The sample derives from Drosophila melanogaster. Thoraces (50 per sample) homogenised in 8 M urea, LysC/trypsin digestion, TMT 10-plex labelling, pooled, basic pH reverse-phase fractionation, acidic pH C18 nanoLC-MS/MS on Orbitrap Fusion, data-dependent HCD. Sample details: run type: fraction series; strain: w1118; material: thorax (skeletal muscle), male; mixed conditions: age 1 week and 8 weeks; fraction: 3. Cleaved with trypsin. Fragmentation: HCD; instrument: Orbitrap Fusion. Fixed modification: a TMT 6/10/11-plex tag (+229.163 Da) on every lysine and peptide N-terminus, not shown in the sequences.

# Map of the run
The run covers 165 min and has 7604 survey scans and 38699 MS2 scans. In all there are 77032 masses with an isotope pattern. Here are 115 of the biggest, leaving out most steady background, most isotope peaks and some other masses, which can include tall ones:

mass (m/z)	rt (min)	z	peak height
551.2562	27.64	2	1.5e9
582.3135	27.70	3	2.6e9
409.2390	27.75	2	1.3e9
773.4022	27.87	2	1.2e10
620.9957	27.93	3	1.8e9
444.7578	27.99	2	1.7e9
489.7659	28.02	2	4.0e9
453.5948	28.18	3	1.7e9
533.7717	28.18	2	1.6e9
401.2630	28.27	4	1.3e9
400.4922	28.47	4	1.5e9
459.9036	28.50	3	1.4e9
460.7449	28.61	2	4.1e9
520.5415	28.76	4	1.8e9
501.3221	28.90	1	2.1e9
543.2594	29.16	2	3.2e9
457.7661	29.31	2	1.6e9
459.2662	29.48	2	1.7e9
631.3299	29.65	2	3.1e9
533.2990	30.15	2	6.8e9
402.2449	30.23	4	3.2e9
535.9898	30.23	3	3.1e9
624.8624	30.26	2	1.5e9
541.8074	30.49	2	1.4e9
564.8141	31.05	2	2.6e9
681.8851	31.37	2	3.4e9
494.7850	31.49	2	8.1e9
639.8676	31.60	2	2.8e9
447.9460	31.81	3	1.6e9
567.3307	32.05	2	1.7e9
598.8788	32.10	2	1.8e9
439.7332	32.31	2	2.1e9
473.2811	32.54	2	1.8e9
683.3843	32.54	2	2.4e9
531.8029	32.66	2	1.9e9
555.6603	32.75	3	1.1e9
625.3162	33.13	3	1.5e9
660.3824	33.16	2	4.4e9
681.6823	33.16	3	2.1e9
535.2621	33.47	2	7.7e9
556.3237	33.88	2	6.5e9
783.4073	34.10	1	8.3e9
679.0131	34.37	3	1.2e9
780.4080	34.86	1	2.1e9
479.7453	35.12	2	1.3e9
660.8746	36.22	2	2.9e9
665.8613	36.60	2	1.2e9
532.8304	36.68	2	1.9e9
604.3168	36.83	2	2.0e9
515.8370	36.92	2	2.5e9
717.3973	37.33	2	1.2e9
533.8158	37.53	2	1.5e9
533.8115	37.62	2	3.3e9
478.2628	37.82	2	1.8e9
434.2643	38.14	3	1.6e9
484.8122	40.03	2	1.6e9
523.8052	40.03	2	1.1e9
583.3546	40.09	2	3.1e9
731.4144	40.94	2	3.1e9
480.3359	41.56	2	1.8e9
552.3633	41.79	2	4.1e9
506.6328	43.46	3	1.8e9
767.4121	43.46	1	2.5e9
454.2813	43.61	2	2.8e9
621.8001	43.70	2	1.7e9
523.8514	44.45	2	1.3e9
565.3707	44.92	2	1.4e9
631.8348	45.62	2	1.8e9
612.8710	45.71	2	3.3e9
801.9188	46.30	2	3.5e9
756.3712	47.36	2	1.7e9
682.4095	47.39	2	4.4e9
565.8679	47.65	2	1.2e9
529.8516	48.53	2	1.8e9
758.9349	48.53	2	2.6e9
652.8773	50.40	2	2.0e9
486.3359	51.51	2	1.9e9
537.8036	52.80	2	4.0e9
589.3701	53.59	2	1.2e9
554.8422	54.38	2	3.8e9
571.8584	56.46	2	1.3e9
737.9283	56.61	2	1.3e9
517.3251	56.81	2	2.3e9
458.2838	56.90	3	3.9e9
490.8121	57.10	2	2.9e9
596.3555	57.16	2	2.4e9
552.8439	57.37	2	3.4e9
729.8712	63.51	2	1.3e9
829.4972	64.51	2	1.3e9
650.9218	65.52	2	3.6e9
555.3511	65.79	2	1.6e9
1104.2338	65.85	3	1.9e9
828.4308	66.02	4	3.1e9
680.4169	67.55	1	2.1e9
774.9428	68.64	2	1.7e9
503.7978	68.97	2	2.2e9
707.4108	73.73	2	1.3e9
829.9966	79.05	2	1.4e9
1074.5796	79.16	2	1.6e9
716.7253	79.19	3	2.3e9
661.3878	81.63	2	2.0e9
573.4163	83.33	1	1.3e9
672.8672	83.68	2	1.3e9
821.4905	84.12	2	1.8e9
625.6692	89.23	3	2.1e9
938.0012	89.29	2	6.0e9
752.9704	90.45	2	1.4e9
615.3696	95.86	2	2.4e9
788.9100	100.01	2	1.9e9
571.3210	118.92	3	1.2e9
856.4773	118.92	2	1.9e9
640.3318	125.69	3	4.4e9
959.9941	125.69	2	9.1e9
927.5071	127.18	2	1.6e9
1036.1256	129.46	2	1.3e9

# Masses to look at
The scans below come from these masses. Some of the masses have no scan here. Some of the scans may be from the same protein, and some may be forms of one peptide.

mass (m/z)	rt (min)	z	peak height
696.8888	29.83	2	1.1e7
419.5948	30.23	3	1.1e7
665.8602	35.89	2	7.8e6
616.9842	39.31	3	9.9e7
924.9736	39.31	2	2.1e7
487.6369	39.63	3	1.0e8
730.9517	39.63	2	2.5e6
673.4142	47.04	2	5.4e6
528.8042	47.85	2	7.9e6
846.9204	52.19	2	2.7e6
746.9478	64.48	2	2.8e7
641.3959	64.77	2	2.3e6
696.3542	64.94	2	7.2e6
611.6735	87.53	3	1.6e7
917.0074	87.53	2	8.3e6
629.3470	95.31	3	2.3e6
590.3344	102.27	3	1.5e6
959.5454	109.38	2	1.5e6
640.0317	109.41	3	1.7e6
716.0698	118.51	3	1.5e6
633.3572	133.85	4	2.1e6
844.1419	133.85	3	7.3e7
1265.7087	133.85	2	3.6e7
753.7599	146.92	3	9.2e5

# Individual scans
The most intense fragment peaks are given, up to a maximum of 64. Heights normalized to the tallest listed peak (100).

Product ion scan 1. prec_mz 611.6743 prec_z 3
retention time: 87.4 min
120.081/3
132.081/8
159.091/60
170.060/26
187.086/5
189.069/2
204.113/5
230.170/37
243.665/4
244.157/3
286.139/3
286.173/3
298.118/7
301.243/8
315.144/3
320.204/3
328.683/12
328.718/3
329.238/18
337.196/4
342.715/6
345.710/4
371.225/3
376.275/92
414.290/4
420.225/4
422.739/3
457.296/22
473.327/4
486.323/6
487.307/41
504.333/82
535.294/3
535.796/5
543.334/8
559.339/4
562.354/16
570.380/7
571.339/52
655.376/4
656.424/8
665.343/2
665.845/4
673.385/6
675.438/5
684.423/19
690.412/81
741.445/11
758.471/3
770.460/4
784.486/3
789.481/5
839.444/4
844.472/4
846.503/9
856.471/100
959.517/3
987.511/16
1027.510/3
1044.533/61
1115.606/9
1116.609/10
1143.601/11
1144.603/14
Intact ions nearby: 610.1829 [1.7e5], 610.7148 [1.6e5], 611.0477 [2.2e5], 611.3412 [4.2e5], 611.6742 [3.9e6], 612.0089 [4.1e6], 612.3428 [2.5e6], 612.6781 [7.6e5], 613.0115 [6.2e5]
Annotation: {"Imm-W": 159.091, "internal MG": 189.069, "tag ion": 230.170, "y2-NH3 2+": 244.157, "internal LGD": 286.139, "a1": 301.243, "internal WQ": 315.144, "b1": 329.238, "y3-NH3 2+": 337.196, "y3 2+": 345.710, "y1": 376.275, "b2": 457.296, "y2-H2O": 486.323, "y2-NH3": 487.307, "y2": 504.333, "b3": 571.339, "a4": 656.424, "y3-NH3": 673.385, "b4": 684.423, "y3": 690.412, "b5": 741.445, "y4": 789.481, "b6-NH3": 839.444, "y5": 846.503, "b6": 856.471, "a7": 959.517, "b7": 987.511, "b8-NH3": 1027.510, "b8": 1044.533, "a9": 1115.606, "a9 13C": 1116.609, "b9": 1143.601, "b9 13C": 1144.603}
Proposed sequence: VQNLGDMGVWQK
Probability: 99%
From: Serine/threonine-protein phosphatase 2A activator (Ptpa, Q9VQQ0)

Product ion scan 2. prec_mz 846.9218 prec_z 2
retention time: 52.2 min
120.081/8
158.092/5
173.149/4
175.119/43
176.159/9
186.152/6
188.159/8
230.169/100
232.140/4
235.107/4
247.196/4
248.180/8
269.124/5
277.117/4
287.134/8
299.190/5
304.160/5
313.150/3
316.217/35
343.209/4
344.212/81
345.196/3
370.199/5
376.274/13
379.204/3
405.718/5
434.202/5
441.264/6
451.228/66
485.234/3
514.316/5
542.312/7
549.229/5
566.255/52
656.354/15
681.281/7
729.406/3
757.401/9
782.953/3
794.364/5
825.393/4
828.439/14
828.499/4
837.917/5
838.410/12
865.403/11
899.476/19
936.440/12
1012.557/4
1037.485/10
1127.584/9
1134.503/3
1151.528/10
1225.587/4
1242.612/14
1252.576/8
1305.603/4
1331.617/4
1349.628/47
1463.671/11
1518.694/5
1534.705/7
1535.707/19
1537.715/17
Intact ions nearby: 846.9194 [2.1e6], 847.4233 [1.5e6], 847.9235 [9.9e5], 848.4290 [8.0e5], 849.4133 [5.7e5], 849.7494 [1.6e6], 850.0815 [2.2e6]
Annotation: {"Imm-F": 120.081, "y1-NH3": 158.092, "y1": 175.119, "tag ion": 230.169, "internal FE": 277.117, "y2-NH3": 287.134, "y2": 304.160, "internal PTN": 313.150, "a1": 316.217, "b1": 344.212, "y3-NH3": 434.202, "b2": 441.264, "y3": 451.228, "internal PTNTA": 485.234, "a3": 514.316, "b3": 542.312, "y4-NH3": 549.229, "y4": 566.255, "b4": 656.354, "y5": 681.281, "a5": 729.406, "b5": 757.401, "y6": 794.364, "b6": 828.439, "parent-H2O 2+": 837.917, "parent-NH3 2+": 838.410, "y7": 865.403, "b7": 899.476, "y8": 936.440, "b8": 1012.557, "y9": 1037.485, "b9": 1127.584, "y10-NH3": 1134.503, "y10": 1151.528, "b10-NH3": 1225.587, "b10": 1242.612, "y11": 1252.576, "y12-H2O": 1331.617, "y12": 1349.628}
Proposed sequence: NPTNTAALDDFER
Probability: 99%
From: cAMP-dependent protein kinase catalytic subunit 1 (Pka-C1, P12370)

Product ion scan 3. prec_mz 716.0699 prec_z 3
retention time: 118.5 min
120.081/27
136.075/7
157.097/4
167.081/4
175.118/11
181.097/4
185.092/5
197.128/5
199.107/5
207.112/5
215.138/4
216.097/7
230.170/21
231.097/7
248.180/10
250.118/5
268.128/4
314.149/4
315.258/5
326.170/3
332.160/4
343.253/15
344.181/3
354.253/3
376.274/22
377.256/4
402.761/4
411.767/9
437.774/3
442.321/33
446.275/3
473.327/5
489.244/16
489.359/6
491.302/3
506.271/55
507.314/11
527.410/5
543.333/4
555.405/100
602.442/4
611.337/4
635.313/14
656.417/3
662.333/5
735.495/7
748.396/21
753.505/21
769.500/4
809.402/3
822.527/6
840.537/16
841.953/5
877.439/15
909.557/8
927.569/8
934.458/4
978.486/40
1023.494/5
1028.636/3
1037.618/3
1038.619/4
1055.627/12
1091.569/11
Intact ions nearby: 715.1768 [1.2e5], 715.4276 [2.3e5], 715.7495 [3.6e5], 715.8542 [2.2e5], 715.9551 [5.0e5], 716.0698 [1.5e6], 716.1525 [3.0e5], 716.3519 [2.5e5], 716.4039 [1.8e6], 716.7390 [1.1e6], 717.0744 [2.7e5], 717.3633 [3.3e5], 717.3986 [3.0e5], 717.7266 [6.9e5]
Annotation: {"Imm-F": 120.081, "internal PS-CO": 157.097, "internal PS-H2O": 167.081, "y1": 175.118, "internal PT-H2O": 181.097, "internal PS": 185.092, "internal IT-H2O": 197.128, "internal PT": 199.107, "internal IT": 215.138, "internal SQ": 216.097, "tag ion": 230.170, "internal TE": 231.097, "internal PSF-H2O": 314.149, "a1": 315.258, "internal ITE-H2O": 326.170, "internal PSF": 332.160, "b1": 343.253, "internal ITE": 344.181, "b2": 442.321, "y4-NH3": 489.244, "y4": 506.271, "a3": 527.410, "b3": 555.405, "y5": 635.313, "b5-H2O": 735.495, "y6": 748.396, "b5": 753.505, "b6-H2O": 822.527, "b6": 840.537, "y7": 877.439, "b7-H2O": 909.557, "b7": 927.569, "y8": 978.486, "b8-H2O": 1037.618, "b8-H2O 13C": 1038.619, "b8": 1055.627, "y9": 1091.569}
Proposed sequence: LVLPTSSQITELEPSFR
Probability: 99%
From: Tubulin-specific chaperone E (Tbce, A1Z6J5)

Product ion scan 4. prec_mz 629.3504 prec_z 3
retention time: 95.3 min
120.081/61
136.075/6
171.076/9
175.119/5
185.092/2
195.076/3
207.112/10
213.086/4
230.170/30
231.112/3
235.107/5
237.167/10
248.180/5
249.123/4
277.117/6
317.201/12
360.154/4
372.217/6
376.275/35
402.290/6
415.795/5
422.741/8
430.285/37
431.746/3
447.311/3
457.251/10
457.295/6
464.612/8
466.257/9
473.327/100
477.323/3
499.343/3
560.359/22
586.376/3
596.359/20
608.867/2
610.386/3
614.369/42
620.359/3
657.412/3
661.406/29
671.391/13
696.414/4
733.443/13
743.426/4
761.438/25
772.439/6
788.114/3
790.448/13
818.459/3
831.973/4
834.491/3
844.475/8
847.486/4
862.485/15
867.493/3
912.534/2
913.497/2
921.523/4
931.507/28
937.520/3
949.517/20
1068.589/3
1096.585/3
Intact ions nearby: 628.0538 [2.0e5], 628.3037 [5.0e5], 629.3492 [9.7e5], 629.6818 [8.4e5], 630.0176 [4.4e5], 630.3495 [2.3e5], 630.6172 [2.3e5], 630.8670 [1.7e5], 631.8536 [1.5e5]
Annotation: {"Imm-F": 120.081, "internal PS": 185.092, "internal SF-CO": 207.112, "tag ion": 230.170, "internal FT-H2O": 231.112, "internal SF": 235.107, "y2 2+": 237.167, "internal FT": 249.123, "internal FE": 277.117, "b1": 317.201, "y1": 376.275, "a2": 402.290, "b2": 430.285, "y2": 473.327, "a3": 499.343, "y3": 560.359, "a4": 586.376, "b4-H2O": 596.359, "b4": 614.369, "y4": 661.406, "a5": 733.443, "b5-H2O": 743.426, "b5": 761.438, "y5-H2O": 772.439, "y5": 790.448, "a6": 834.491, "b6-H2O": 844.475, "b6": 862.485, "a7": 921.523, "b7-H2O": 931.507, "y6": 937.520, "b7": 949.517, "a8": 1068.589, "b8": 1096.585}
Proposed sequence: SLPSFTSFETSPK
Probability: 99%
From: DNA-directed RNA polymerase I subunit RPA1 (RpI1, P91875)

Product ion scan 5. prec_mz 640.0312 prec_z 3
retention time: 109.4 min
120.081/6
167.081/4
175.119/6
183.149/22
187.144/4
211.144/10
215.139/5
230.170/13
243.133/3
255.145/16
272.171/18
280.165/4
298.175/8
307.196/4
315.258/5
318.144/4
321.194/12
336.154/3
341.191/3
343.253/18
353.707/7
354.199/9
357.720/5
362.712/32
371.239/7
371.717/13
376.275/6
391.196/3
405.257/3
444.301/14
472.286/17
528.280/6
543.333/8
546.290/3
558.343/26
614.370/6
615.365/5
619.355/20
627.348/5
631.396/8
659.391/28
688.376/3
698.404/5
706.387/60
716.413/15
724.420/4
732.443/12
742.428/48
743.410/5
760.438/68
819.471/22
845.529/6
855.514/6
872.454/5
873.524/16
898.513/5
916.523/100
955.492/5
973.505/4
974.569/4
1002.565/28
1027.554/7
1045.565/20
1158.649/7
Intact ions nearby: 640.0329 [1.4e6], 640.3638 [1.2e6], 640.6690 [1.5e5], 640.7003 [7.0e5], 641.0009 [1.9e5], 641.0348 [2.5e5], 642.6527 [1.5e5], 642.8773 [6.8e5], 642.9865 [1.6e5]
Annotation: {"Imm-F": 120.081, "y1": 175.119, "internal PL-CO": 183.149, "internal TI-CO": 187.144, "internal PL": 211.144, "internal TI": 215.139, "tag ion": 230.170, "internal IE": 243.133, "y2-NH3": 255.145, "y2": 272.171, "internal PLS-H2O": 280.165, "internal PLS": 298.175, "a1": 315.258, "internal SFT-H2O": 318.144, "internal SFT": 336.154, "b1": 343.253, "y3": 371.239, "b2": 444.301, "y4": 472.286, "internal PLSFT": 546.290, "b3": 558.343, "y5": 619.355, "a4": 631.396, "b4": 659.391, "y6-H2O": 688.376, "y6": 706.387, "a5": 732.443, "b5-H2O": 742.428, "b5-NH3": 743.410, "b5": 760.438, "y7": 819.471, "a6": 845.529, "b6-H2O": 855.514, "b6": 873.524, "y8-H2O": 898.513, "y8": 916.523, "a7": 974.569, "b7": 1002.565, "y9-H2O": 1027.554, "y9": 1045.565, "y10": 1158.649}
Proposed sequence: LTNTTIEPLSFTVPR
Probability: 99%
From: Coronin (pod1, D6W4T8)

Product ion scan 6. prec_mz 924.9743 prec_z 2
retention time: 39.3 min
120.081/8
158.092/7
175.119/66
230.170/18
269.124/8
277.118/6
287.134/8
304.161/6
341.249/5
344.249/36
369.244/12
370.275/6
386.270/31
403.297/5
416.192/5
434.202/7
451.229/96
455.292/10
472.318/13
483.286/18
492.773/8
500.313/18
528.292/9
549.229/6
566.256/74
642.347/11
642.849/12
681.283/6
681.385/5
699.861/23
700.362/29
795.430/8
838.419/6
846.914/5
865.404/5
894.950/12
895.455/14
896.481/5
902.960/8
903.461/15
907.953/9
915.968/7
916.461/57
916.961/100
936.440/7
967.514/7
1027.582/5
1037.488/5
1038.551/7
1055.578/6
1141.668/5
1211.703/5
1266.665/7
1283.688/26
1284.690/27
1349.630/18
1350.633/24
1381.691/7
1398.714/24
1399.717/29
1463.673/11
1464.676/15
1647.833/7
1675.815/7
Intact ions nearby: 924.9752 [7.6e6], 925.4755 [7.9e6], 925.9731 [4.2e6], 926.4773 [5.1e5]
Against scan 2, the neutral mass is about 156.11 Da heavier. The peaks in common include that scan's y2, y3, y4, y5, y7, y8, y9 and y12. Shifted by that mass: scan 2's b1 to 500.313 (b2 here), b7 to 1055.578 (b8 here), b9 to 1283.688 (b10 here), b10 to 1398.714 (b11 here).
Annotation: {"Imm-F": 120.081, "y1-NH3": 158.092, "y1": 175.119, "tag ion": 230.170, "internal FE": 277.118, "y2-NH3": 287.134, "y2": 304.161, "b1": 386.270, "y3-NH3": 434.202, "y3": 451.229, "a2": 472.318, "b2-NH3": 483.286, "b7 2+": 492.773, "b2": 500.313, "b8 2+": 528.292, "y4-NH3": 549.229, "y4": 566.256, "b10 2+": 642.347, "b10 2+ 13C": 642.849, "y5": 681.283, "b4-NH3": 681.385, "b11 2+": 699.861, "b11 2+ 13C": 700.362, "b5-NH3": 795.430, "y7": 865.404, "b6-NH3": 896.481, "parent-H2O 2+": 915.968, "parent-NH3 2+": 916.461, "parent-NH3 2+ 13C": 916.961, "y8": 936.440, "b7-NH3": 967.514, "a8": 1027.582, "y9": 1037.488, "b8-NH3": 1038.551, "b8": 1055.578, "b10-NH3": 1266.665, "b10": 1283.688, "b10 13C": 1284.690, "y12": 1349.630, "y12 13C": 1350.633, "b11-NH3": 1381.691, "b11": 1398.714, "b11 13C": 1399.717, "y13": 1463.673, "y13 13C": 1464.676}
Proposed sequence: RNPTNTAALDDFER
Probability: 99%
From: cAMP-dependent protein kinase catalytic subunit 1 (Pka-C1, P12370)

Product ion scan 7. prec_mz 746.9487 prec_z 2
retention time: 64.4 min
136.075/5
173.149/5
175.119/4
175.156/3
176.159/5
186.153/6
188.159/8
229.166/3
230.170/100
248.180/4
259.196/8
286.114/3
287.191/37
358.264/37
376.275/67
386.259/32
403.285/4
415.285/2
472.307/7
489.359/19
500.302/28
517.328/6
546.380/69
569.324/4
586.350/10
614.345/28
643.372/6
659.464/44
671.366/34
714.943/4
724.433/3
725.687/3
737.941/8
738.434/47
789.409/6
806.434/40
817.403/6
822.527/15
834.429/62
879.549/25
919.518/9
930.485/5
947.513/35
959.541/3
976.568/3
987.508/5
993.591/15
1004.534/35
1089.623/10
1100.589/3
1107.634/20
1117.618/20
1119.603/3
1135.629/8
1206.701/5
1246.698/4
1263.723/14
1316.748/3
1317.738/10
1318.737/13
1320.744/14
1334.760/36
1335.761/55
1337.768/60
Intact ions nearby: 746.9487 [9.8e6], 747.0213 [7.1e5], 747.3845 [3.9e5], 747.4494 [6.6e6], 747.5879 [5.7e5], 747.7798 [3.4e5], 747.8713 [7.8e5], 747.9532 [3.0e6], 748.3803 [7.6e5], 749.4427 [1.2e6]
Annotation: {"Imm-Y": 136.075, "tag ion": 230.170, "a1": 259.196, "internal NNG": 286.114, "b1": 287.191, "a2": 358.264, "y1": 376.275, "b2": 386.259, "a3": 472.307, "y2": 489.359, "b3": 500.302, "y3": 546.380, "a4": 586.350, "b4": 614.345, "a5": 643.372, "y4": 659.464, "b5": 671.366, "parent-H2O 2+": 737.941, "parent-NH3 2+": 738.434, "a6": 806.434, "b6-NH3": 817.403, "y5": 822.527, "b6": 834.429, "y6": 879.549, "a7": 919.518, "b7-NH3": 930.485, "b7": 947.513, "y7-NH3": 976.568, "b8-NH3": 987.508, "y7": 993.591, "b8": 1004.534, "a9": 1089.623, "b9-NH3": 1100.589, "y8": 1107.634, "b9": 1117.618, "y9": 1206.701}
Proposed sequence: GVNNGYLGLK
Probability: 99%
From: Acyl-coenzyme A oxidase 1 (Acox1, Q7KML2)

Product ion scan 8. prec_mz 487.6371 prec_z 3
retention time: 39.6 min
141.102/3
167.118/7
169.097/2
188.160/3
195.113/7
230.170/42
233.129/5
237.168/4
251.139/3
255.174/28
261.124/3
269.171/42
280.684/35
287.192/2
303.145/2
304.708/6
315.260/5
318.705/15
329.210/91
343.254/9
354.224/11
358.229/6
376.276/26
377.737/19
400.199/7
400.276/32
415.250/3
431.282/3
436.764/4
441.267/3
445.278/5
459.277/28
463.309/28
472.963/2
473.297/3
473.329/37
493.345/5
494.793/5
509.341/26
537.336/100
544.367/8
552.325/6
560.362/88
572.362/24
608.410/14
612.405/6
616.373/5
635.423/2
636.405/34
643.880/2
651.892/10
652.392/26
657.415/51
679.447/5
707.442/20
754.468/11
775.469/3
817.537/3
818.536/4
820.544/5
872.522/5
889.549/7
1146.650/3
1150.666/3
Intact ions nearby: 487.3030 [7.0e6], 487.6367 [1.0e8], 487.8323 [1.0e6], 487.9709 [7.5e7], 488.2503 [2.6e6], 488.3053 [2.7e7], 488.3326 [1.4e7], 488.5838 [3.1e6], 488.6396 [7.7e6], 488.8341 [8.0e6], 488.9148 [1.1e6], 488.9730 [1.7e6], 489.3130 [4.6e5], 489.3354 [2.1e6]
Annotation: {"internal AP-CO": 141.102, "internal PP-CO": 167.118, "internal AP": 169.097, "internal PP": 195.113, "tag ion": 230.170, "b3 2+": 269.171, "y3 2+": 280.684, "a1": 315.260, "b4 2+": 318.705, "y4 2+": 329.210, "b1": 343.254, "b5 2+": 354.224, "y1": 376.276, "y5 2+": 377.737, "b2": 400.276, "y2": 463.309, "a3": 509.341, "b3": 537.336, "y3": 560.362, "a4": 608.410, "b4": 636.405, "y4": 657.415, "a5": 679.447, "b5": 707.442, "y5": 754.468}
Proposed sequence: LGHVAPPPSK
Probability: 99%
From: Serine/threonine-protein phosphatase 2A activator (Ptpa, Q9VQQ0)

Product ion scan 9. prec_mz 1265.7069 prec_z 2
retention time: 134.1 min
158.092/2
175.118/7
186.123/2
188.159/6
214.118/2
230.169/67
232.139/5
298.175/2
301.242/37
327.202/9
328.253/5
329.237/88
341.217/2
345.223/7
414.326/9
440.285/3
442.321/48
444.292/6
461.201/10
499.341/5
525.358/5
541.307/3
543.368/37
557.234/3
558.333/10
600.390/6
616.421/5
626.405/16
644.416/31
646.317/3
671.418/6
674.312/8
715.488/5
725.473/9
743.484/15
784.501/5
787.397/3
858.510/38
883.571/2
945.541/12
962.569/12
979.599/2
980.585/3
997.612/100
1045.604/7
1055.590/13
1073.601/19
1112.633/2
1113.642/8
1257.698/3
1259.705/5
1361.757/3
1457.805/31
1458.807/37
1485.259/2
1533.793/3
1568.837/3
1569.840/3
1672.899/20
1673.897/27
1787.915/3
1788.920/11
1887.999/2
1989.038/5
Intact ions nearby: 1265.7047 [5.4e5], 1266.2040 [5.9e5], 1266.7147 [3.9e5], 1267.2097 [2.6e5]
Annotation: {"y1-NH3": 158.092, "y1": 175.118, "internal NV-CO": 186.123, "internal NV": 214.118, "tag ion": 230.169, "y2": 232.139, "a1": 301.242, "internal INV": 327.202, "b1": 329.237, "internal LIN": 341.217, "y3": 345.223, "a2": 414.326, "internal VLIN": 440.285, "b2": 442.321, "y4": 444.292, "internal PTFD": 461.201, "b3-H2O": 525.358, "y5-NH3": 541.307, "b3": 543.368, "y5": 558.333, "a4": 616.421, "b4-H2O": 626.405, "b4": 644.416, "y6": 671.418, "a5": 715.488, "b5-H2O": 725.473, "b5": 743.484, "y7": 784.501, "b6": 858.510, "y8": 883.571, "b7": 945.541, "y10-NH3": 980.585, "y10": 997.612, "a8": 1045.604, "b8-H2O": 1055.590, "b8": 1073.601, "y11": 1112.633, "y12": 1259.705, "y14": 1457.805, "y14 13C": 1458.807, "b12": 1533.793, "y15-NH3": 1568.837, "y15-NH3 13C": 1569.840, "y16": 1672.899, "y16 13C": 1673.897, "y17": 1787.915}
Proposed sequence: VITTVDSQPTFDGGVLINVLGR
Probability: 99%
From: NTF2-related export protein (Ntf-2, Q9VRD6)

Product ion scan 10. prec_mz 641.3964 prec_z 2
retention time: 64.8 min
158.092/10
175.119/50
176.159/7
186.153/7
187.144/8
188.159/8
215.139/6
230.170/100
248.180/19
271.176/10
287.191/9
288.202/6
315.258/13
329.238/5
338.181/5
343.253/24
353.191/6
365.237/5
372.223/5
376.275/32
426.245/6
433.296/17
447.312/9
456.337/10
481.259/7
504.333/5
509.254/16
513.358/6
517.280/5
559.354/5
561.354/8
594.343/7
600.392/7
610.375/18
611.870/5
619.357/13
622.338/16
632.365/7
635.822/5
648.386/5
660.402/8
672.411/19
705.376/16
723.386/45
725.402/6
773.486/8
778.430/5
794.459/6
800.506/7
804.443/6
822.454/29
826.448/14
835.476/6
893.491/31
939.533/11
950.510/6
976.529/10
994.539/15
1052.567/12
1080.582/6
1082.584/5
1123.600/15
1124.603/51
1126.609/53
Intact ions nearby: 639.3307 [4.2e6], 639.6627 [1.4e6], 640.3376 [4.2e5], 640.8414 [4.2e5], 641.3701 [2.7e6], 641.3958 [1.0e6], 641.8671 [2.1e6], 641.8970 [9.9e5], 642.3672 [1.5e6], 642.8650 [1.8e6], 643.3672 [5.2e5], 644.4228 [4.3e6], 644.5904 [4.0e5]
Annotation: {"tag ion": 230.170, "a1": 315.258, "b1": 343.253, "y1": 376.275, "y2": 447.312, "b2": 456.337, "y3": 610.375, "b4": 672.411, "y4": 725.402, "y5": 826.448, "b5": 835.476, "y6": 939.533}
Proposed sequence: LITDYAK
Probability: 99%
From: DNA-directed RNA polymerase I subunit RPA1 (RpI1, P91875)

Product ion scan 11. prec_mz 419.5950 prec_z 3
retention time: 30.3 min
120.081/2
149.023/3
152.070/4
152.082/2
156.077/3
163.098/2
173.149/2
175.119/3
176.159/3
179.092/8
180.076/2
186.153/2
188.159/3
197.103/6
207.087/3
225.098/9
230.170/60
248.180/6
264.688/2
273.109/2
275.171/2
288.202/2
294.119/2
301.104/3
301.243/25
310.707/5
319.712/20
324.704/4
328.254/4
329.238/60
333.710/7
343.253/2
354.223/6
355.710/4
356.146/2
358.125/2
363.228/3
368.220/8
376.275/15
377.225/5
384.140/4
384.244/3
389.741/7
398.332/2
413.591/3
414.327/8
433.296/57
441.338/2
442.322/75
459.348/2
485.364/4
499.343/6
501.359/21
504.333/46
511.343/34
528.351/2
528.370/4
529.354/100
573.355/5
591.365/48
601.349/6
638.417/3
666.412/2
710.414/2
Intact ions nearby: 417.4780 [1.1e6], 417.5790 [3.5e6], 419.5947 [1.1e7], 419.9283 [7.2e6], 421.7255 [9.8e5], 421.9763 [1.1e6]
Annotation: {"internal SH-CO": 197.103, "internal SH-H2O": 207.087, "internal SH": 225.098, "tag ion": 230.170, "a1": 301.243, "b4-H2O 2+": 324.704, "b1": 329.238, "b4 2+": 333.710, "y5-H2O 2+": 355.710, "b5-H2O 2+": 368.220, "y1": 376.275, "b5 2+": 377.225, "parent-H2O 3+": 413.591, "a2": 414.327, "y2": 433.296, "b2": 442.322, "a3": 501.359, "y3": 504.333, "b3-H2O": 511.343, "b3": 529.354, "y4-H2O": 573.355, "y4": 591.365, "a4": 638.417, "b4": 666.412, "y5-H2O": 710.414}
Proposed sequence: VLSHSAGK
Probability: 99%
From: Probable maleylacetoacetate isomerase 1 (GstZ1, Q9VHD3)

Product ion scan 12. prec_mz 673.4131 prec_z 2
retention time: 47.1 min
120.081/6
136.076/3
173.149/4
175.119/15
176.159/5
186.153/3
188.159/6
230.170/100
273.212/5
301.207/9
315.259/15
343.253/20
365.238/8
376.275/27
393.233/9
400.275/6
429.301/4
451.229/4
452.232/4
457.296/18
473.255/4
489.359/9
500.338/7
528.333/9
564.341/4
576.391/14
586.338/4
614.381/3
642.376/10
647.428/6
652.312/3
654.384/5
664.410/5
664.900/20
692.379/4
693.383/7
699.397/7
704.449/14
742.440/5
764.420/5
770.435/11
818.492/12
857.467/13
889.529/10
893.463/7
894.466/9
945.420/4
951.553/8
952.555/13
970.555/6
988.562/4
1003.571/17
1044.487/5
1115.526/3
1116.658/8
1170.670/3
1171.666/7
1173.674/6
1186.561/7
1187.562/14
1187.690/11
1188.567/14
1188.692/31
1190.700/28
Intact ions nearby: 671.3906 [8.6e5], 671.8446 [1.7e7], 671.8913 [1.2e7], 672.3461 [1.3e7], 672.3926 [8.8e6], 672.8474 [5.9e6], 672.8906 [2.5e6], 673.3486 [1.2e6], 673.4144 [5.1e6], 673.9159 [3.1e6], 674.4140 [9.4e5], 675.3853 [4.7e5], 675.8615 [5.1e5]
Annotation: {"tag ion": 230.170, "a1": 315.259, "b1": 343.253, "y1": 376.275, "a2": 429.301, "b2": 457.296, "y2": 489.359, "a3": 500.338, "b3": 528.333, "y3": 576.391, "a4": 614.381, "b4": 642.376, "y4": 647.428, "parent-H2O 2+": 664.410, "parent-NH3 2+": 664.900, "b5": 699.397, "y5": 704.449, "a6": 742.440, "b6": 770.435, "y6": 818.492, "b7": 857.467, "y7": 889.529, "b8": 970.555, "y8": 1003.571}
Proposed sequence: LNANGASLK
Probability: 99%
From: Protein singed (sn, Q24524)

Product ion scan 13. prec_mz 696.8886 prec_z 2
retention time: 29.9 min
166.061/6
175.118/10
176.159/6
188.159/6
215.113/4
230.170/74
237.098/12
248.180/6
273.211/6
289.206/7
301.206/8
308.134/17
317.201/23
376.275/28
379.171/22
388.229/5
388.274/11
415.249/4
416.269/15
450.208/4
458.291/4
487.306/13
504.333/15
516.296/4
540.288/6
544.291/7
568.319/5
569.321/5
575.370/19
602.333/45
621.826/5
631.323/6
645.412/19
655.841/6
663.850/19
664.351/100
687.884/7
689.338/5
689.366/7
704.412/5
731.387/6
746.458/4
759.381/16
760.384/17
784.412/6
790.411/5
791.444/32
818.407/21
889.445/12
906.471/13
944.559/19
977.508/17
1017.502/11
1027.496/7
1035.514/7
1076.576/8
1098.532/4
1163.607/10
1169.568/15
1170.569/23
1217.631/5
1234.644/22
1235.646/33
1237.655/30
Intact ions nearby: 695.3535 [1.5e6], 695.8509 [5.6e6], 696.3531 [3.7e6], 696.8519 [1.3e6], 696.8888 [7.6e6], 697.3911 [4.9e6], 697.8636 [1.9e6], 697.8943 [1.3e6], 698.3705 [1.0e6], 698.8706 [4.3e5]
Annotation: {"tag ion": 230.170, "a1": 289.206, "b1": 317.201, "y1": 376.275, "a2": 388.274, "b2": 416.269, "b3": 487.306, "y2": 504.333, "y3": 575.370, "b4": 602.333, "parent-H2O 2+": 687.884, "b5": 689.366, "y4": 704.412, "a6": 790.411, "y5": 791.444, "b6": 818.407, "b7": 889.445, "y6": 906.471, "y7": 977.508, "b8": 1017.502, "y8": 1076.576}
Proposed sequence: SVADSEAQK
Probability: 99%
From: Protein CASC3 (btz, A0A0B4KH64)

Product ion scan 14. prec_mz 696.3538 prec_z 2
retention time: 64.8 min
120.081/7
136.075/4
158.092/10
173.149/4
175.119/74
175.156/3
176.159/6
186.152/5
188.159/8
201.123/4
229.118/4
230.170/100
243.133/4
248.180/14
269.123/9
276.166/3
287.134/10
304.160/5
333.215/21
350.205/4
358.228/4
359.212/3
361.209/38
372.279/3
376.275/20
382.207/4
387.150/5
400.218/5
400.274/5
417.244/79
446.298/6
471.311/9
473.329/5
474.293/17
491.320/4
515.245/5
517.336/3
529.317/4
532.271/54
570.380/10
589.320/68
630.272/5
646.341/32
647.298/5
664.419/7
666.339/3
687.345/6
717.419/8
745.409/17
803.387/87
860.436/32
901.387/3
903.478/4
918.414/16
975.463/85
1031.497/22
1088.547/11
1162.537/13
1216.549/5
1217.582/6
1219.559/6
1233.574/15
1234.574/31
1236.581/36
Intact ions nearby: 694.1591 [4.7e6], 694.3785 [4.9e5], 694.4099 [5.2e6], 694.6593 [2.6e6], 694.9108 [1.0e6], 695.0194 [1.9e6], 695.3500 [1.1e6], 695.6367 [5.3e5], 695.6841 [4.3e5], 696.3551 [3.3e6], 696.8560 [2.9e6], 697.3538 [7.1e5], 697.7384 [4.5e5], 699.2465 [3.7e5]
Annotation: {"y1-NH3": 158.092, "y1": 175.119, "internal LD-CO": 201.123, "internal LD": 229.118, "tag ion": 230.170, "internal LE": 243.133, "y2-NH3": 287.134, "y2": 304.160, "a1": 333.215, "b1": 361.209, "internal DGVD": 387.150, "y3-NH3": 400.218, "y3": 417.244, "a2": 446.298, "b2": 474.293, "y4-NH3": 515.245, "y4": 532.271, "b3": 589.320, "y5-NH3": 630.272, "b4": 646.341, "y5": 647.298, "parent-H2O 2+": 687.345, "a5": 717.419, "b5": 745.409, "y7": 803.387, "b6": 860.436, "y8-NH3": 901.387, "y8": 918.414, "b7": 975.463, "y9": 1031.497, "b8": 1088.547, "b9": 1217.582}
Proposed sequence: MLDGVDDLER
Probability: 99%
From: Protein real-time (retm, Q9VMD6)

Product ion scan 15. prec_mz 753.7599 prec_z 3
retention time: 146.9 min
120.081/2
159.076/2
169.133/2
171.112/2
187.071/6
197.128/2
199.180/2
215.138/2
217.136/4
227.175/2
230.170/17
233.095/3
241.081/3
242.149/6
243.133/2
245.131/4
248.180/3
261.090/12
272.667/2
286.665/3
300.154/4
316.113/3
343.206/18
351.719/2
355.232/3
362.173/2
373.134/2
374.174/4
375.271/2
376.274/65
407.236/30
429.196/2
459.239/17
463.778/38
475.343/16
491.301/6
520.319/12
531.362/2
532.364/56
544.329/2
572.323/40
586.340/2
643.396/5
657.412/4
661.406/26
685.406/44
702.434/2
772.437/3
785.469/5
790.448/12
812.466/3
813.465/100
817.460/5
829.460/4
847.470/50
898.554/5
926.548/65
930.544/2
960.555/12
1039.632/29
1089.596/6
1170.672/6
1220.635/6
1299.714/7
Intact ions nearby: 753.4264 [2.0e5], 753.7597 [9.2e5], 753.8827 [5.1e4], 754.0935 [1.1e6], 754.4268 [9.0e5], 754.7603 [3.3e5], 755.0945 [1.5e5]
Annotation: {"internal GE-CO": 159.076, "internal LG": 171.112, "internal GE": 187.071, "internal LI-CO": 199.180, "internal EL-CO": 215.138, "internal LM-CO": 217.136, "internal LI": 227.175, "tag ion": 230.170, "internal ME-CO": 233.095, "internal IQ": 242.149, "internal EL": 243.133, "internal LM": 245.131, "internal ME": 261.090, "internal ELG": 300.154, "internal GEE": 316.113, "internal LIQ": 355.232, "internal GEEG": 373.134, "internal LME": 374.174, "y1": 376.274, "internal ELGE": 429.196, "b2": 459.239, "y2": 475.343, "y3": 532.364, "a3": 544.329, "b3": 572.323, "y4-H2O": 643.396, "a4": 657.412, "y4": 661.406, "b4": 685.406, "y5-H2O": 772.437, "a5": 785.469, "y5": 790.448, "b5": 813.465, "y6-H2O": 829.460, "y6": 847.470, "a6": 898.554, "b6": 926.548, "y7": 960.555, "b7": 1039.632, "y8": 1089.596, "b8": 1170.672, "y9": 1220.635, "b9": 1299.714}
Proposed sequence: NDLIQLLMELGEEGVK
Probability: 99%
From: Probable cytochrome P450 6a13 (Cyp6a13, Q9V4U9)

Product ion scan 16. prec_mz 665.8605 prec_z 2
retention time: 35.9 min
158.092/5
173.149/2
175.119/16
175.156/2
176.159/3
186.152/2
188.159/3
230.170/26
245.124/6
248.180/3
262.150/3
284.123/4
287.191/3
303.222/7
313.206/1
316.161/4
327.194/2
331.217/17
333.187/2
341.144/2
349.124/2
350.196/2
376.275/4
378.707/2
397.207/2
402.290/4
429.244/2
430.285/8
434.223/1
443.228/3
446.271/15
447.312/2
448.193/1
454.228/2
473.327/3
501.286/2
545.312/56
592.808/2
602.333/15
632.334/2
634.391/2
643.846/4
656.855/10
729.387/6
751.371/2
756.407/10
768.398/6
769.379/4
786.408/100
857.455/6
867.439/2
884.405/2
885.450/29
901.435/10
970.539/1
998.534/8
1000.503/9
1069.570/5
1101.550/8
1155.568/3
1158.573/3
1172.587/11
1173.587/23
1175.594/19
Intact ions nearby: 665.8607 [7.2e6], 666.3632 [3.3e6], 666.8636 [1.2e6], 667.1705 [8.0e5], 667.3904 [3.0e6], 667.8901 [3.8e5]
Annotation: {"y1-NH3": 158.092, "y1": 175.119, "tag ion": 230.170, "y2-NH3": 245.124, "y2": 262.150, "internal PGE": 284.123, "a1": 303.222, "y3-NH3": 316.161, "b1": 331.217, "y3": 333.187, "internal GPGE": 341.144, "internal PGEL": 397.207, "a2": 402.290, "y4-NH3": 429.244, "b2": 430.285, "y4": 446.271, "b3": 545.312, "b4": 602.333, "y6": 632.334, "parent-H2O 2+": 656.855, "y7": 729.387, "b6": 756.407, "y8-H2O": 768.398, "y8-NH3": 769.379, "y8": 786.408, "a7": 857.455, "b7-H2O": 867.439, "y9-NH3": 884.405, "b7": 885.450, "y9": 901.435, "a8": 970.539, "b8": 998.534, "y10": 1000.503, "b9": 1069.570}
Proposed sequence: TVDGPGELASR
Probability: 99%
From: Furin-like protease 1, isoforms 1/1-X/2 (Fur1, P26016)

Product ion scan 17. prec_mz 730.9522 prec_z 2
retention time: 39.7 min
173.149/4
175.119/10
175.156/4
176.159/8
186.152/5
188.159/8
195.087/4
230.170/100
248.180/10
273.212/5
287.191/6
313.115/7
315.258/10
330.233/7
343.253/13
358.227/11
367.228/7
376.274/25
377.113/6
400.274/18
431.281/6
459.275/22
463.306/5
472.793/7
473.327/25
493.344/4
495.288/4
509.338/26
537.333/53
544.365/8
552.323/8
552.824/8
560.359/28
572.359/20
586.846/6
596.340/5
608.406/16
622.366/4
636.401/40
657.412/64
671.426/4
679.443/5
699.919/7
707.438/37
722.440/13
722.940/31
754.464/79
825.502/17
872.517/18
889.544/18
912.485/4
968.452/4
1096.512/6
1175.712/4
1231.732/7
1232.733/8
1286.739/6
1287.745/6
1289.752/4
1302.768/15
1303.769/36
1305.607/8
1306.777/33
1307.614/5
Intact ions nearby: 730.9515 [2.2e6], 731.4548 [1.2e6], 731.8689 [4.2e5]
Same neutral mass as scan 8, at another charge and at about the same time. Shared peaks include that scan's b3, b4, b5, y1, y2, y3, y4 and y5.
Annotation: {"internal GH": 195.087, "tag ion": 230.170, "a1": 315.258, "b1": 343.253, "y1": 376.274, "b2": 400.274, "y2": 463.306, "a3": 509.338, "b3": 537.333, "y3": 560.359, "a4": 608.406, "b4": 636.401, "y4": 657.412, "a5": 679.443, "b5": 707.438, "parent-NH3 2+": 722.440, "y5": 754.464, "y6": 825.502}
Proposed sequence: LGHVAPPPSK
Probability: 99%
From: Serine/threonine-protein phosphatase 2A activator (Ptpa, Q9VQQ0)

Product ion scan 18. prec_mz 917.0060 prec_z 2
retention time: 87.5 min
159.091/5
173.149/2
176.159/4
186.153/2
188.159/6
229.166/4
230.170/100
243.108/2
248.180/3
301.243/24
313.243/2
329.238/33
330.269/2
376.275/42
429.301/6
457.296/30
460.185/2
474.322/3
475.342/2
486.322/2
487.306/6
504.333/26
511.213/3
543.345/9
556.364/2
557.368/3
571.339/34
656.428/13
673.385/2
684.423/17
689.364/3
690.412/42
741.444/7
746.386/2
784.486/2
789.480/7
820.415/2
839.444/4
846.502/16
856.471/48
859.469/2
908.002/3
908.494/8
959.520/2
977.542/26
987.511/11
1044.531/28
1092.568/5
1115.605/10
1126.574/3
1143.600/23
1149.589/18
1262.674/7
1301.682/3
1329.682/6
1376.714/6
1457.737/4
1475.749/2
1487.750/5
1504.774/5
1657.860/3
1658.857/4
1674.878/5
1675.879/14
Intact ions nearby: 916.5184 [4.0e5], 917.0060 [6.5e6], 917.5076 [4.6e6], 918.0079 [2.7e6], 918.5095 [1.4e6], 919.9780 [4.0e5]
Same neutral mass as scan 1, at another charge and at about the same time. The peaks in common include that scan's b7, b8, b9, y1, y2, y3, y4 and y5.
Annotation: {"Imm-W": 159.091, "tag ion": 230.170, "internal QN": 243.108, "a1": 301.243, "b1": 329.238, "y1": 376.275, "a2": 429.301, "b2": 457.296, "y2-H2O": 486.322, "y2-NH3": 487.306, "y2": 504.333, "a3": 543.345, "b3": 571.339, "a4": 656.428, "y3-NH3": 673.385, "b4": 684.423, "y3": 690.412, "b5": 741.444, "y4": 789.480, "b6-NH3": 839.444, "y5": 846.502, "b6": 856.471, "parent-H2O 2+": 908.002, "parent-NH3 2+": 908.494, "a7": 959.520, "y6": 977.542, "b7": 987.511, "b8": 1044.531, "y7": 1092.568, "a9": 1115.605, "b9-NH3": 1126.574, "b9": 1143.600, "y8": 1149.589, "y9": 1262.674, "a10": 1301.682, "b10": 1329.682, "y10": 1376.714, "b11": 1457.737, "y11-NH3": 1487.750, "y11": 1504.774}
Proposed sequence: VQNLGDMGVWQK
Probability: 99%
From: Serine/threonine-protein phosphatase 2A activator (Ptpa, Q9VQQ0)

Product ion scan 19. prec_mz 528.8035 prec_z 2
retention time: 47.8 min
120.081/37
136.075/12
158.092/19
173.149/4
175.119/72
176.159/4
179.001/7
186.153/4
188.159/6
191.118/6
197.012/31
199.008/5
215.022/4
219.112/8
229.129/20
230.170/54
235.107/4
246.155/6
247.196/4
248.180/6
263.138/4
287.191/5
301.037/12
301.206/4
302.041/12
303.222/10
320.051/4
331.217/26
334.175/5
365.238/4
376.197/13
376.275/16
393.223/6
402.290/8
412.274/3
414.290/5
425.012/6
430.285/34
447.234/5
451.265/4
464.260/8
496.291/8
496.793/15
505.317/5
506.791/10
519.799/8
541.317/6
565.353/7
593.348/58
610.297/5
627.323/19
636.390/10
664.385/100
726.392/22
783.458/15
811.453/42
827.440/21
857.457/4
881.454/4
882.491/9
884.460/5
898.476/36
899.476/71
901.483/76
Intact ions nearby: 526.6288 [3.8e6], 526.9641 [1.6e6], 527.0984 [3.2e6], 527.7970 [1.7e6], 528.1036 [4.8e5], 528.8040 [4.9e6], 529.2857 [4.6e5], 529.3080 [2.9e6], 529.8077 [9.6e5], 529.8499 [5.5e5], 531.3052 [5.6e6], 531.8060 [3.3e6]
Annotation: {"Imm-F": 120.081, "Imm-Y": 136.075, "y1-NH3": 158.092, "y1": 175.119, "internal AF-CO": 191.118, "internal AF": 219.112, "y2-NH3": 229.129, "tag ion": 230.170, "internal YA": 235.107, "y2": 246.155, "internal VY": 263.138, "a1": 303.222, "b1": 331.217, "internal VYA": 334.175, "y3-NH3": 376.197, "y3": 393.223, "a2": 402.290, "b2-H2O": 412.274, "b2": 430.285, "y4-NH3": 447.234, "y4": 464.260, "parent-H2O 2+": 519.799, "a3": 565.353, "b3": 593.348, "y5-NH3": 610.297, "y5": 627.323, "a4": 636.390, "b4": 664.385, "y6": 726.392, "a5": 783.458, "b5": 811.453, "b6": 882.491}
Proposed sequence: TVYAFAR
Probability: 99%
From: Phosphoacetylglucosamine mutase (nst, Q9VTZ4)

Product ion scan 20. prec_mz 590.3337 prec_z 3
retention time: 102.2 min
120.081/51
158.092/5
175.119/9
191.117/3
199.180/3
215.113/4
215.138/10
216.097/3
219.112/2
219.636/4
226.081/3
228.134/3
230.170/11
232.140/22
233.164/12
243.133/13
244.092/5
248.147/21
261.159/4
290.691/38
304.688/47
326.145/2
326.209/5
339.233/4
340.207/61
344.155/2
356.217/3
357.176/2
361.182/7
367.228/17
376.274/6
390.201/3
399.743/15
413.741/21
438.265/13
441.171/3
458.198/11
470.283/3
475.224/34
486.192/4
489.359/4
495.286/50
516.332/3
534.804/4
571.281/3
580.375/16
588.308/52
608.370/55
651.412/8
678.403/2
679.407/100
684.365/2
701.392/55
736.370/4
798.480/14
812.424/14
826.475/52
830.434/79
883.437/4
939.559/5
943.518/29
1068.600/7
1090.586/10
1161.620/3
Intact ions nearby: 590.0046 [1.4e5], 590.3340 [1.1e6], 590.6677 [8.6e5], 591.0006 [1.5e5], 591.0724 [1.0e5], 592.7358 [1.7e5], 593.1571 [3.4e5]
Annotation: {"Imm-F": 120.081, "y1-NH3": 158.092, "y1": 175.119, "internal AF-CO": 191.117, "y2-NH3": 215.113, "internal IE-CO": 215.138, "internal NE-CO": 216.097, "internal AF": 219.112, "b2 2+": 219.636, "internal NE-H2O": 226.081, "internal IN": 228.134, "tag ion": 230.170, "y2": 232.140, "internal FI-CO": 233.164, "internal IE": 243.133, "internal NE": 244.092, "b3 2+": 248.147, "internal FI": 261.159, "b4 2+": 304.688, "a1": 339.233, "b5 2+": 340.207, "y3-NH3": 344.155, "internal IEL": 356.217, "internal INE": 357.176, "y3": 361.182, "b1": 367.228, "internal FIE": 390.201, "b6 2+": 413.741, "b2": 438.265, "y4-NH3": 458.198, "b7 2+": 470.283, "y4": 475.224, "b3": 495.286, "b8 2+": 534.804, "y5-NH3": 571.281, "a4": 580.375, "y5": 588.308, "b4": 608.370, "a5": 651.412, "b5": 679.407, "y6-NH3": 684.365, "y6": 701.392, "a6": 798.480, "y7-H2O": 812.424, "b6": 826.475, "y7": 830.434, "b7": 939.559, "y8": 943.518, "b8": 1068.600, "y9": 1090.586, "y10": 1161.620}
Proposed sequence: HAGLAFIELINEGR
Probability: 99%
From: Neurobeachin (rg, Q9W4E2)

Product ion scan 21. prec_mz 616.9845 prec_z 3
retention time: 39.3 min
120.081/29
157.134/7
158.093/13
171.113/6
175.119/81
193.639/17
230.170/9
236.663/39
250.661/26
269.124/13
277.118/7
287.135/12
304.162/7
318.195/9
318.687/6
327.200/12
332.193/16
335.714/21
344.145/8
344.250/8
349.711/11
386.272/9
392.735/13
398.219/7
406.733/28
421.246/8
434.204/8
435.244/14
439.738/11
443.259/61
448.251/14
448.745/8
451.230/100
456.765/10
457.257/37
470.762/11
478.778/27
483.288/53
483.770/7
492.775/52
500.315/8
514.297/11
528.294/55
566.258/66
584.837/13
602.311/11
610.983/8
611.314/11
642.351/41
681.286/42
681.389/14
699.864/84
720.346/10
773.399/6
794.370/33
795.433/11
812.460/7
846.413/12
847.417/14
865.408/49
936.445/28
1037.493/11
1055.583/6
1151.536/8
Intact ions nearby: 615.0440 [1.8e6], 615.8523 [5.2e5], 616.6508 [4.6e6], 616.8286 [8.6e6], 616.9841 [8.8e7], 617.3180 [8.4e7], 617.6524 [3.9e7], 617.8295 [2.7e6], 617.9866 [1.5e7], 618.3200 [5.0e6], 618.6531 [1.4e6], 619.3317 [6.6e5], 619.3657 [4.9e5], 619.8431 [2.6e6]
Same neutral mass as scan 6, in a different charge state and at about the same time. Recurring here: that scan's y1, y2, y3, y4, y5, y7, y8 and y9.
Annotation: {"Imm-F": 120.081, "y1-NH3": 158.093, "y1": 175.119, "b1 2+": 193.639, "tag ion": 230.170, "b2 2+": 250.661, "internal FE": 277.118, "y2-NH3": 287.135, "y2": 304.162, "internal LDD": 344.145, "b4 2+": 349.711, "b1": 386.272, "b5-NH3 2+": 398.219, "b5 2+": 406.733, "y3-NH3": 434.204, "b6-H2O 2+": 448.251, "b6-NH3 2+": 448.745, "y3": 451.230, "b6 2+": 457.257, "b2-NH3": 483.288, "b7-H2O 2+": 483.770, "b7 2+": 492.775, "b2": 500.315, "b8 2+": 528.294, "y4": 566.258, "b9 2+": 584.837, "parent-H2O 3+": 610.983, "parent-NH3 3+": 611.314, "b10 2+": 642.351, "y5": 681.286, "b4-NH3": 681.389, "b11 2+": 699.864, "b12 2+": 773.399, "y6": 794.370, "b5-NH3": 795.433, "b5": 812.460, "y7": 865.408, "y8": 936.445, "y9": 1037.493, "b8": 1055.583, "y10": 1151.536}
Proposed sequence: RNPTNTAALDDFER
Probability: 99%
From: cAMP-dependent protein kinase catalytic subunit 1 (Pka-C1, P12370)

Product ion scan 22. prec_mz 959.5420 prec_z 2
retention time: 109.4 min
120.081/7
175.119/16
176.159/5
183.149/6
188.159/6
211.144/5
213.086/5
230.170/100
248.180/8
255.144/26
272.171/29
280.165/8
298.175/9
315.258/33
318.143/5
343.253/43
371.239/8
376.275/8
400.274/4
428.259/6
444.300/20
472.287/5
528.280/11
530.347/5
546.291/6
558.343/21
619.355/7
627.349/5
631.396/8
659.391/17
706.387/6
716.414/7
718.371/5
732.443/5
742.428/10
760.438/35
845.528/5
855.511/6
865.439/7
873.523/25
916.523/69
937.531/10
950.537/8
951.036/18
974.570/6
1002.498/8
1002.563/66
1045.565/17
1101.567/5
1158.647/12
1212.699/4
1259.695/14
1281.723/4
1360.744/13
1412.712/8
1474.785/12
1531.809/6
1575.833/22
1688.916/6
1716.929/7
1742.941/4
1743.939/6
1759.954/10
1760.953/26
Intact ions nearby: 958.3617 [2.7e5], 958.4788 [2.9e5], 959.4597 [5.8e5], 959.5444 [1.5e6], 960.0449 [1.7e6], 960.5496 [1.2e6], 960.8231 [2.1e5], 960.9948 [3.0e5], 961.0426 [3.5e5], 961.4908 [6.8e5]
The same neutral mass as scan 5, at another charge and at about the same time. The peaks in common include that scan's y2, y3, y4, y5, y6, y8, y9 and y10.
Annotation: {"Imm-F": 120.081, "y1": 175.119, "internal PL-CO": 183.149, "internal PL": 211.144, "tag ion": 230.170, "y2-NH3": 255.144, "y2": 272.171, "internal PLS-H2O": 280.165, "internal PLS": 298.175, "a1": 315.258, "b1": 343.253, "y3": 371.239, "b2": 444.300, "y4": 472.287, "a3": 530.347, "internal PLSFT": 546.291, "b3": 558.343, "y5": 619.355, "a4": 631.396, "b4": 659.391, "y6": 706.387, "a5": 732.443, "b5-H2O": 742.428, "b5": 760.438, "a6": 845.528, "b6-H2O": 855.511, "b6": 873.523, "y8": 916.523, "parent-H2O 2+": 950.537, "parent-NH3 2+": 951.036, "a7": 974.570, "b7": 1002.563, "y9": 1045.565, "y10": 1158.647, "b9": 1212.699, "y11": 1259.695, "b10-H2O": 1281.723, "y12": 1360.744, "y13": 1474.785, "y14": 1575.833}
Proposed sequence: LTNTTIEPLSFTVPR
Probability: 99%
From: Coronin (pod1, D6W4T8)

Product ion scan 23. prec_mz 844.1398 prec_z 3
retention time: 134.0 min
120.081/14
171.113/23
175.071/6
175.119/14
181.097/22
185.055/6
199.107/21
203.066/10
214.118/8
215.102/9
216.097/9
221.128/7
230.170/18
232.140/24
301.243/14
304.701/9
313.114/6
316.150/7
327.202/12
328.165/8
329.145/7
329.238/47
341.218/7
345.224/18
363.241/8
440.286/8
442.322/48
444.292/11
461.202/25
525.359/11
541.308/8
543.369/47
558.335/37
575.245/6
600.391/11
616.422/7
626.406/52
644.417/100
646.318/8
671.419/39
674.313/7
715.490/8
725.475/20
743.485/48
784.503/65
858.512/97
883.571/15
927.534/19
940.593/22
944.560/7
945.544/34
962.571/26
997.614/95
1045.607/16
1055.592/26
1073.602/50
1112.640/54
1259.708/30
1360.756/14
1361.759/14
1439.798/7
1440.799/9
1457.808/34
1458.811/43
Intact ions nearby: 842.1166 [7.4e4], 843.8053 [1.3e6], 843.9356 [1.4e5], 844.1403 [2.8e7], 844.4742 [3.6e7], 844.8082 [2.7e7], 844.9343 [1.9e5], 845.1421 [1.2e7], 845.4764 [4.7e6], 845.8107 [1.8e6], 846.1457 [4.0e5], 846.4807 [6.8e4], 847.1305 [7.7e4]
Same neutral mass as scan 9, at another charge and at about the same time. Recurring here: scan 9's y5, y6, y7, y8, y10, y11, y12 and y14.
Annotation: {"Imm-F": 120.081, "internal LG": 171.113, "internal DS-CO": 175.071, "y1": 175.119, "internal PT-H2O": 181.097, "internal DS-H2O": 185.055, "internal PT": 199.107, "internal DS": 203.066, "internal NV": 214.118, "internal VD": 215.102, "internal SQ": 216.097, "tag ion": 230.170, "y2": 232.140, "a1": 301.243, "internal TVD": 316.150, "internal INV": 327.202, "internal DGGV": 329.145, "b1": 329.238, "internal LIN": 341.218, "y3": 345.224, "internal VLIN": 440.286, "b2": 442.322, "y4": 444.292, "internal PTFD": 461.202, "b3-H2O": 525.359, "y5-NH3": 541.308, "b3": 543.369, "y5": 558.335, "internal PTFDGG": 575.245, "a4": 616.422, "b4-H2O": 626.406, "b4": 644.417, "y6": 671.419, "a5": 715.490, "b5-H2O": 725.475, "b5": 743.485, "y7": 784.503, "b6": 858.512, "y8": 883.571, "b7-H2O": 927.534, "y9": 940.593, "b7": 945.544, "y10": 997.614, "a8": 1045.607, "b8-H2O": 1055.592, "b8": 1073.602, "y11": 1112.640, "y12": 1259.708, "y13": 1360.756, "y13 13C": 1361.759, "y14-H2O": 1439.798, "y14-H2O 13C": 1440.799, "y14": 1457.808, "y14 13C": 1458.811}
Proposed sequence: VITTVDSQPTFDGGVLINVLGR
Probability: 99%
From: NTF2-related export protein (Ntf-2, Q9VRD6)

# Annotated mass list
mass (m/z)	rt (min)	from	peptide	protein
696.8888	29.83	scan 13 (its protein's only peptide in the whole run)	SVADSEAQK	btz (rests on one peptide)
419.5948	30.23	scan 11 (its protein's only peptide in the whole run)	VLSHSAGK	GstZ1 (rests on one peptide)
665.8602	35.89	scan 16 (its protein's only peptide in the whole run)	TVDGPGELASR	Fur1 (rests on one peptide)
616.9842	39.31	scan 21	RNPTNTAALDDFER	Pka-C1
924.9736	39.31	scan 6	RNPTNTAALDDFER	Pka-C1
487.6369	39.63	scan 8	LGHVAPPPSK	Ptpa
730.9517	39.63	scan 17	LGHVAPPPSK	Ptpa
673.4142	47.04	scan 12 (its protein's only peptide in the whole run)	LNANGASLK	sn (rests on one peptide)
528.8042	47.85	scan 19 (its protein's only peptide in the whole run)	TVYAFAR	nst (rests on one peptide)
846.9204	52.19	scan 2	NPTNTAALDDFER	Pka-C1
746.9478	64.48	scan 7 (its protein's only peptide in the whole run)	GVNNGYLGLK	Acox1 (rests on one peptide)
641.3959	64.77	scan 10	LITDYAK	RpI1
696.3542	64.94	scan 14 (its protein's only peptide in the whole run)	MLDGVDDLER	retm (rests on one peptide)
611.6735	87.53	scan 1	VQNLGDMGVWQK	Ptpa
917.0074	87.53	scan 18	VQNLGDMGVWQK	Ptpa
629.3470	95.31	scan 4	SLPSFTSFETSPK	RpI1
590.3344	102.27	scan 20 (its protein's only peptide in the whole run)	HAGLAFIELINEGR	rg (rests on one peptide)
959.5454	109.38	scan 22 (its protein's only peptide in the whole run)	LTNTTIEPLSFTVPR	pod1 (rests on one peptide)
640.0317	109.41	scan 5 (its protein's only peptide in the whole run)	LTNTTIEPLSFTVPR	pod1 (rests on one peptide)
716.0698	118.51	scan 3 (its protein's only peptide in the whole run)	LVLPTSSQITELEPSFR	Tbce (rests on one peptide)
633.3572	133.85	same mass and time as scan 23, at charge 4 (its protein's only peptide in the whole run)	VITTVDSQPTFDGGVLINVLGR	Ntf-2 (rests on one peptide)
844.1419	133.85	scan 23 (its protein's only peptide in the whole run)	VITTVDSQPTFDGGVLINVLGR	Ntf-2 (rests on one peptide)
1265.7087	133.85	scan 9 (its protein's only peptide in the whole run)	VITTVDSQPTFDGGVLINVLGR	Ntf-2 (rests on one peptide)
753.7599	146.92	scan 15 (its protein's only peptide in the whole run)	NDLIQLLMELGEEGVK	Cyp6a13 (rests on one peptide)

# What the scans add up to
- Scans 1, 8, 17 and 18: 2 peptides of Serine/threonine-protein phosphatase 2A activator (Ptpa, Q9VQQ0). These scans cover residues 19-30 and 320-329 of its 398 residues.
- Scans 2, 6 and 21: 2 peptides of cAMP-dependent protein kinase catalytic subunit 1 (Pka-C1, P12370). These scans cover residues 35-48 of its 353 residues.
- Scans 4 and 10: 2 peptides of DNA-directed RNA polymerase I subunit RPA1 (RpI1, P91875). These scans cover residues 912-924 and 1144-1150 of its 1642 residues.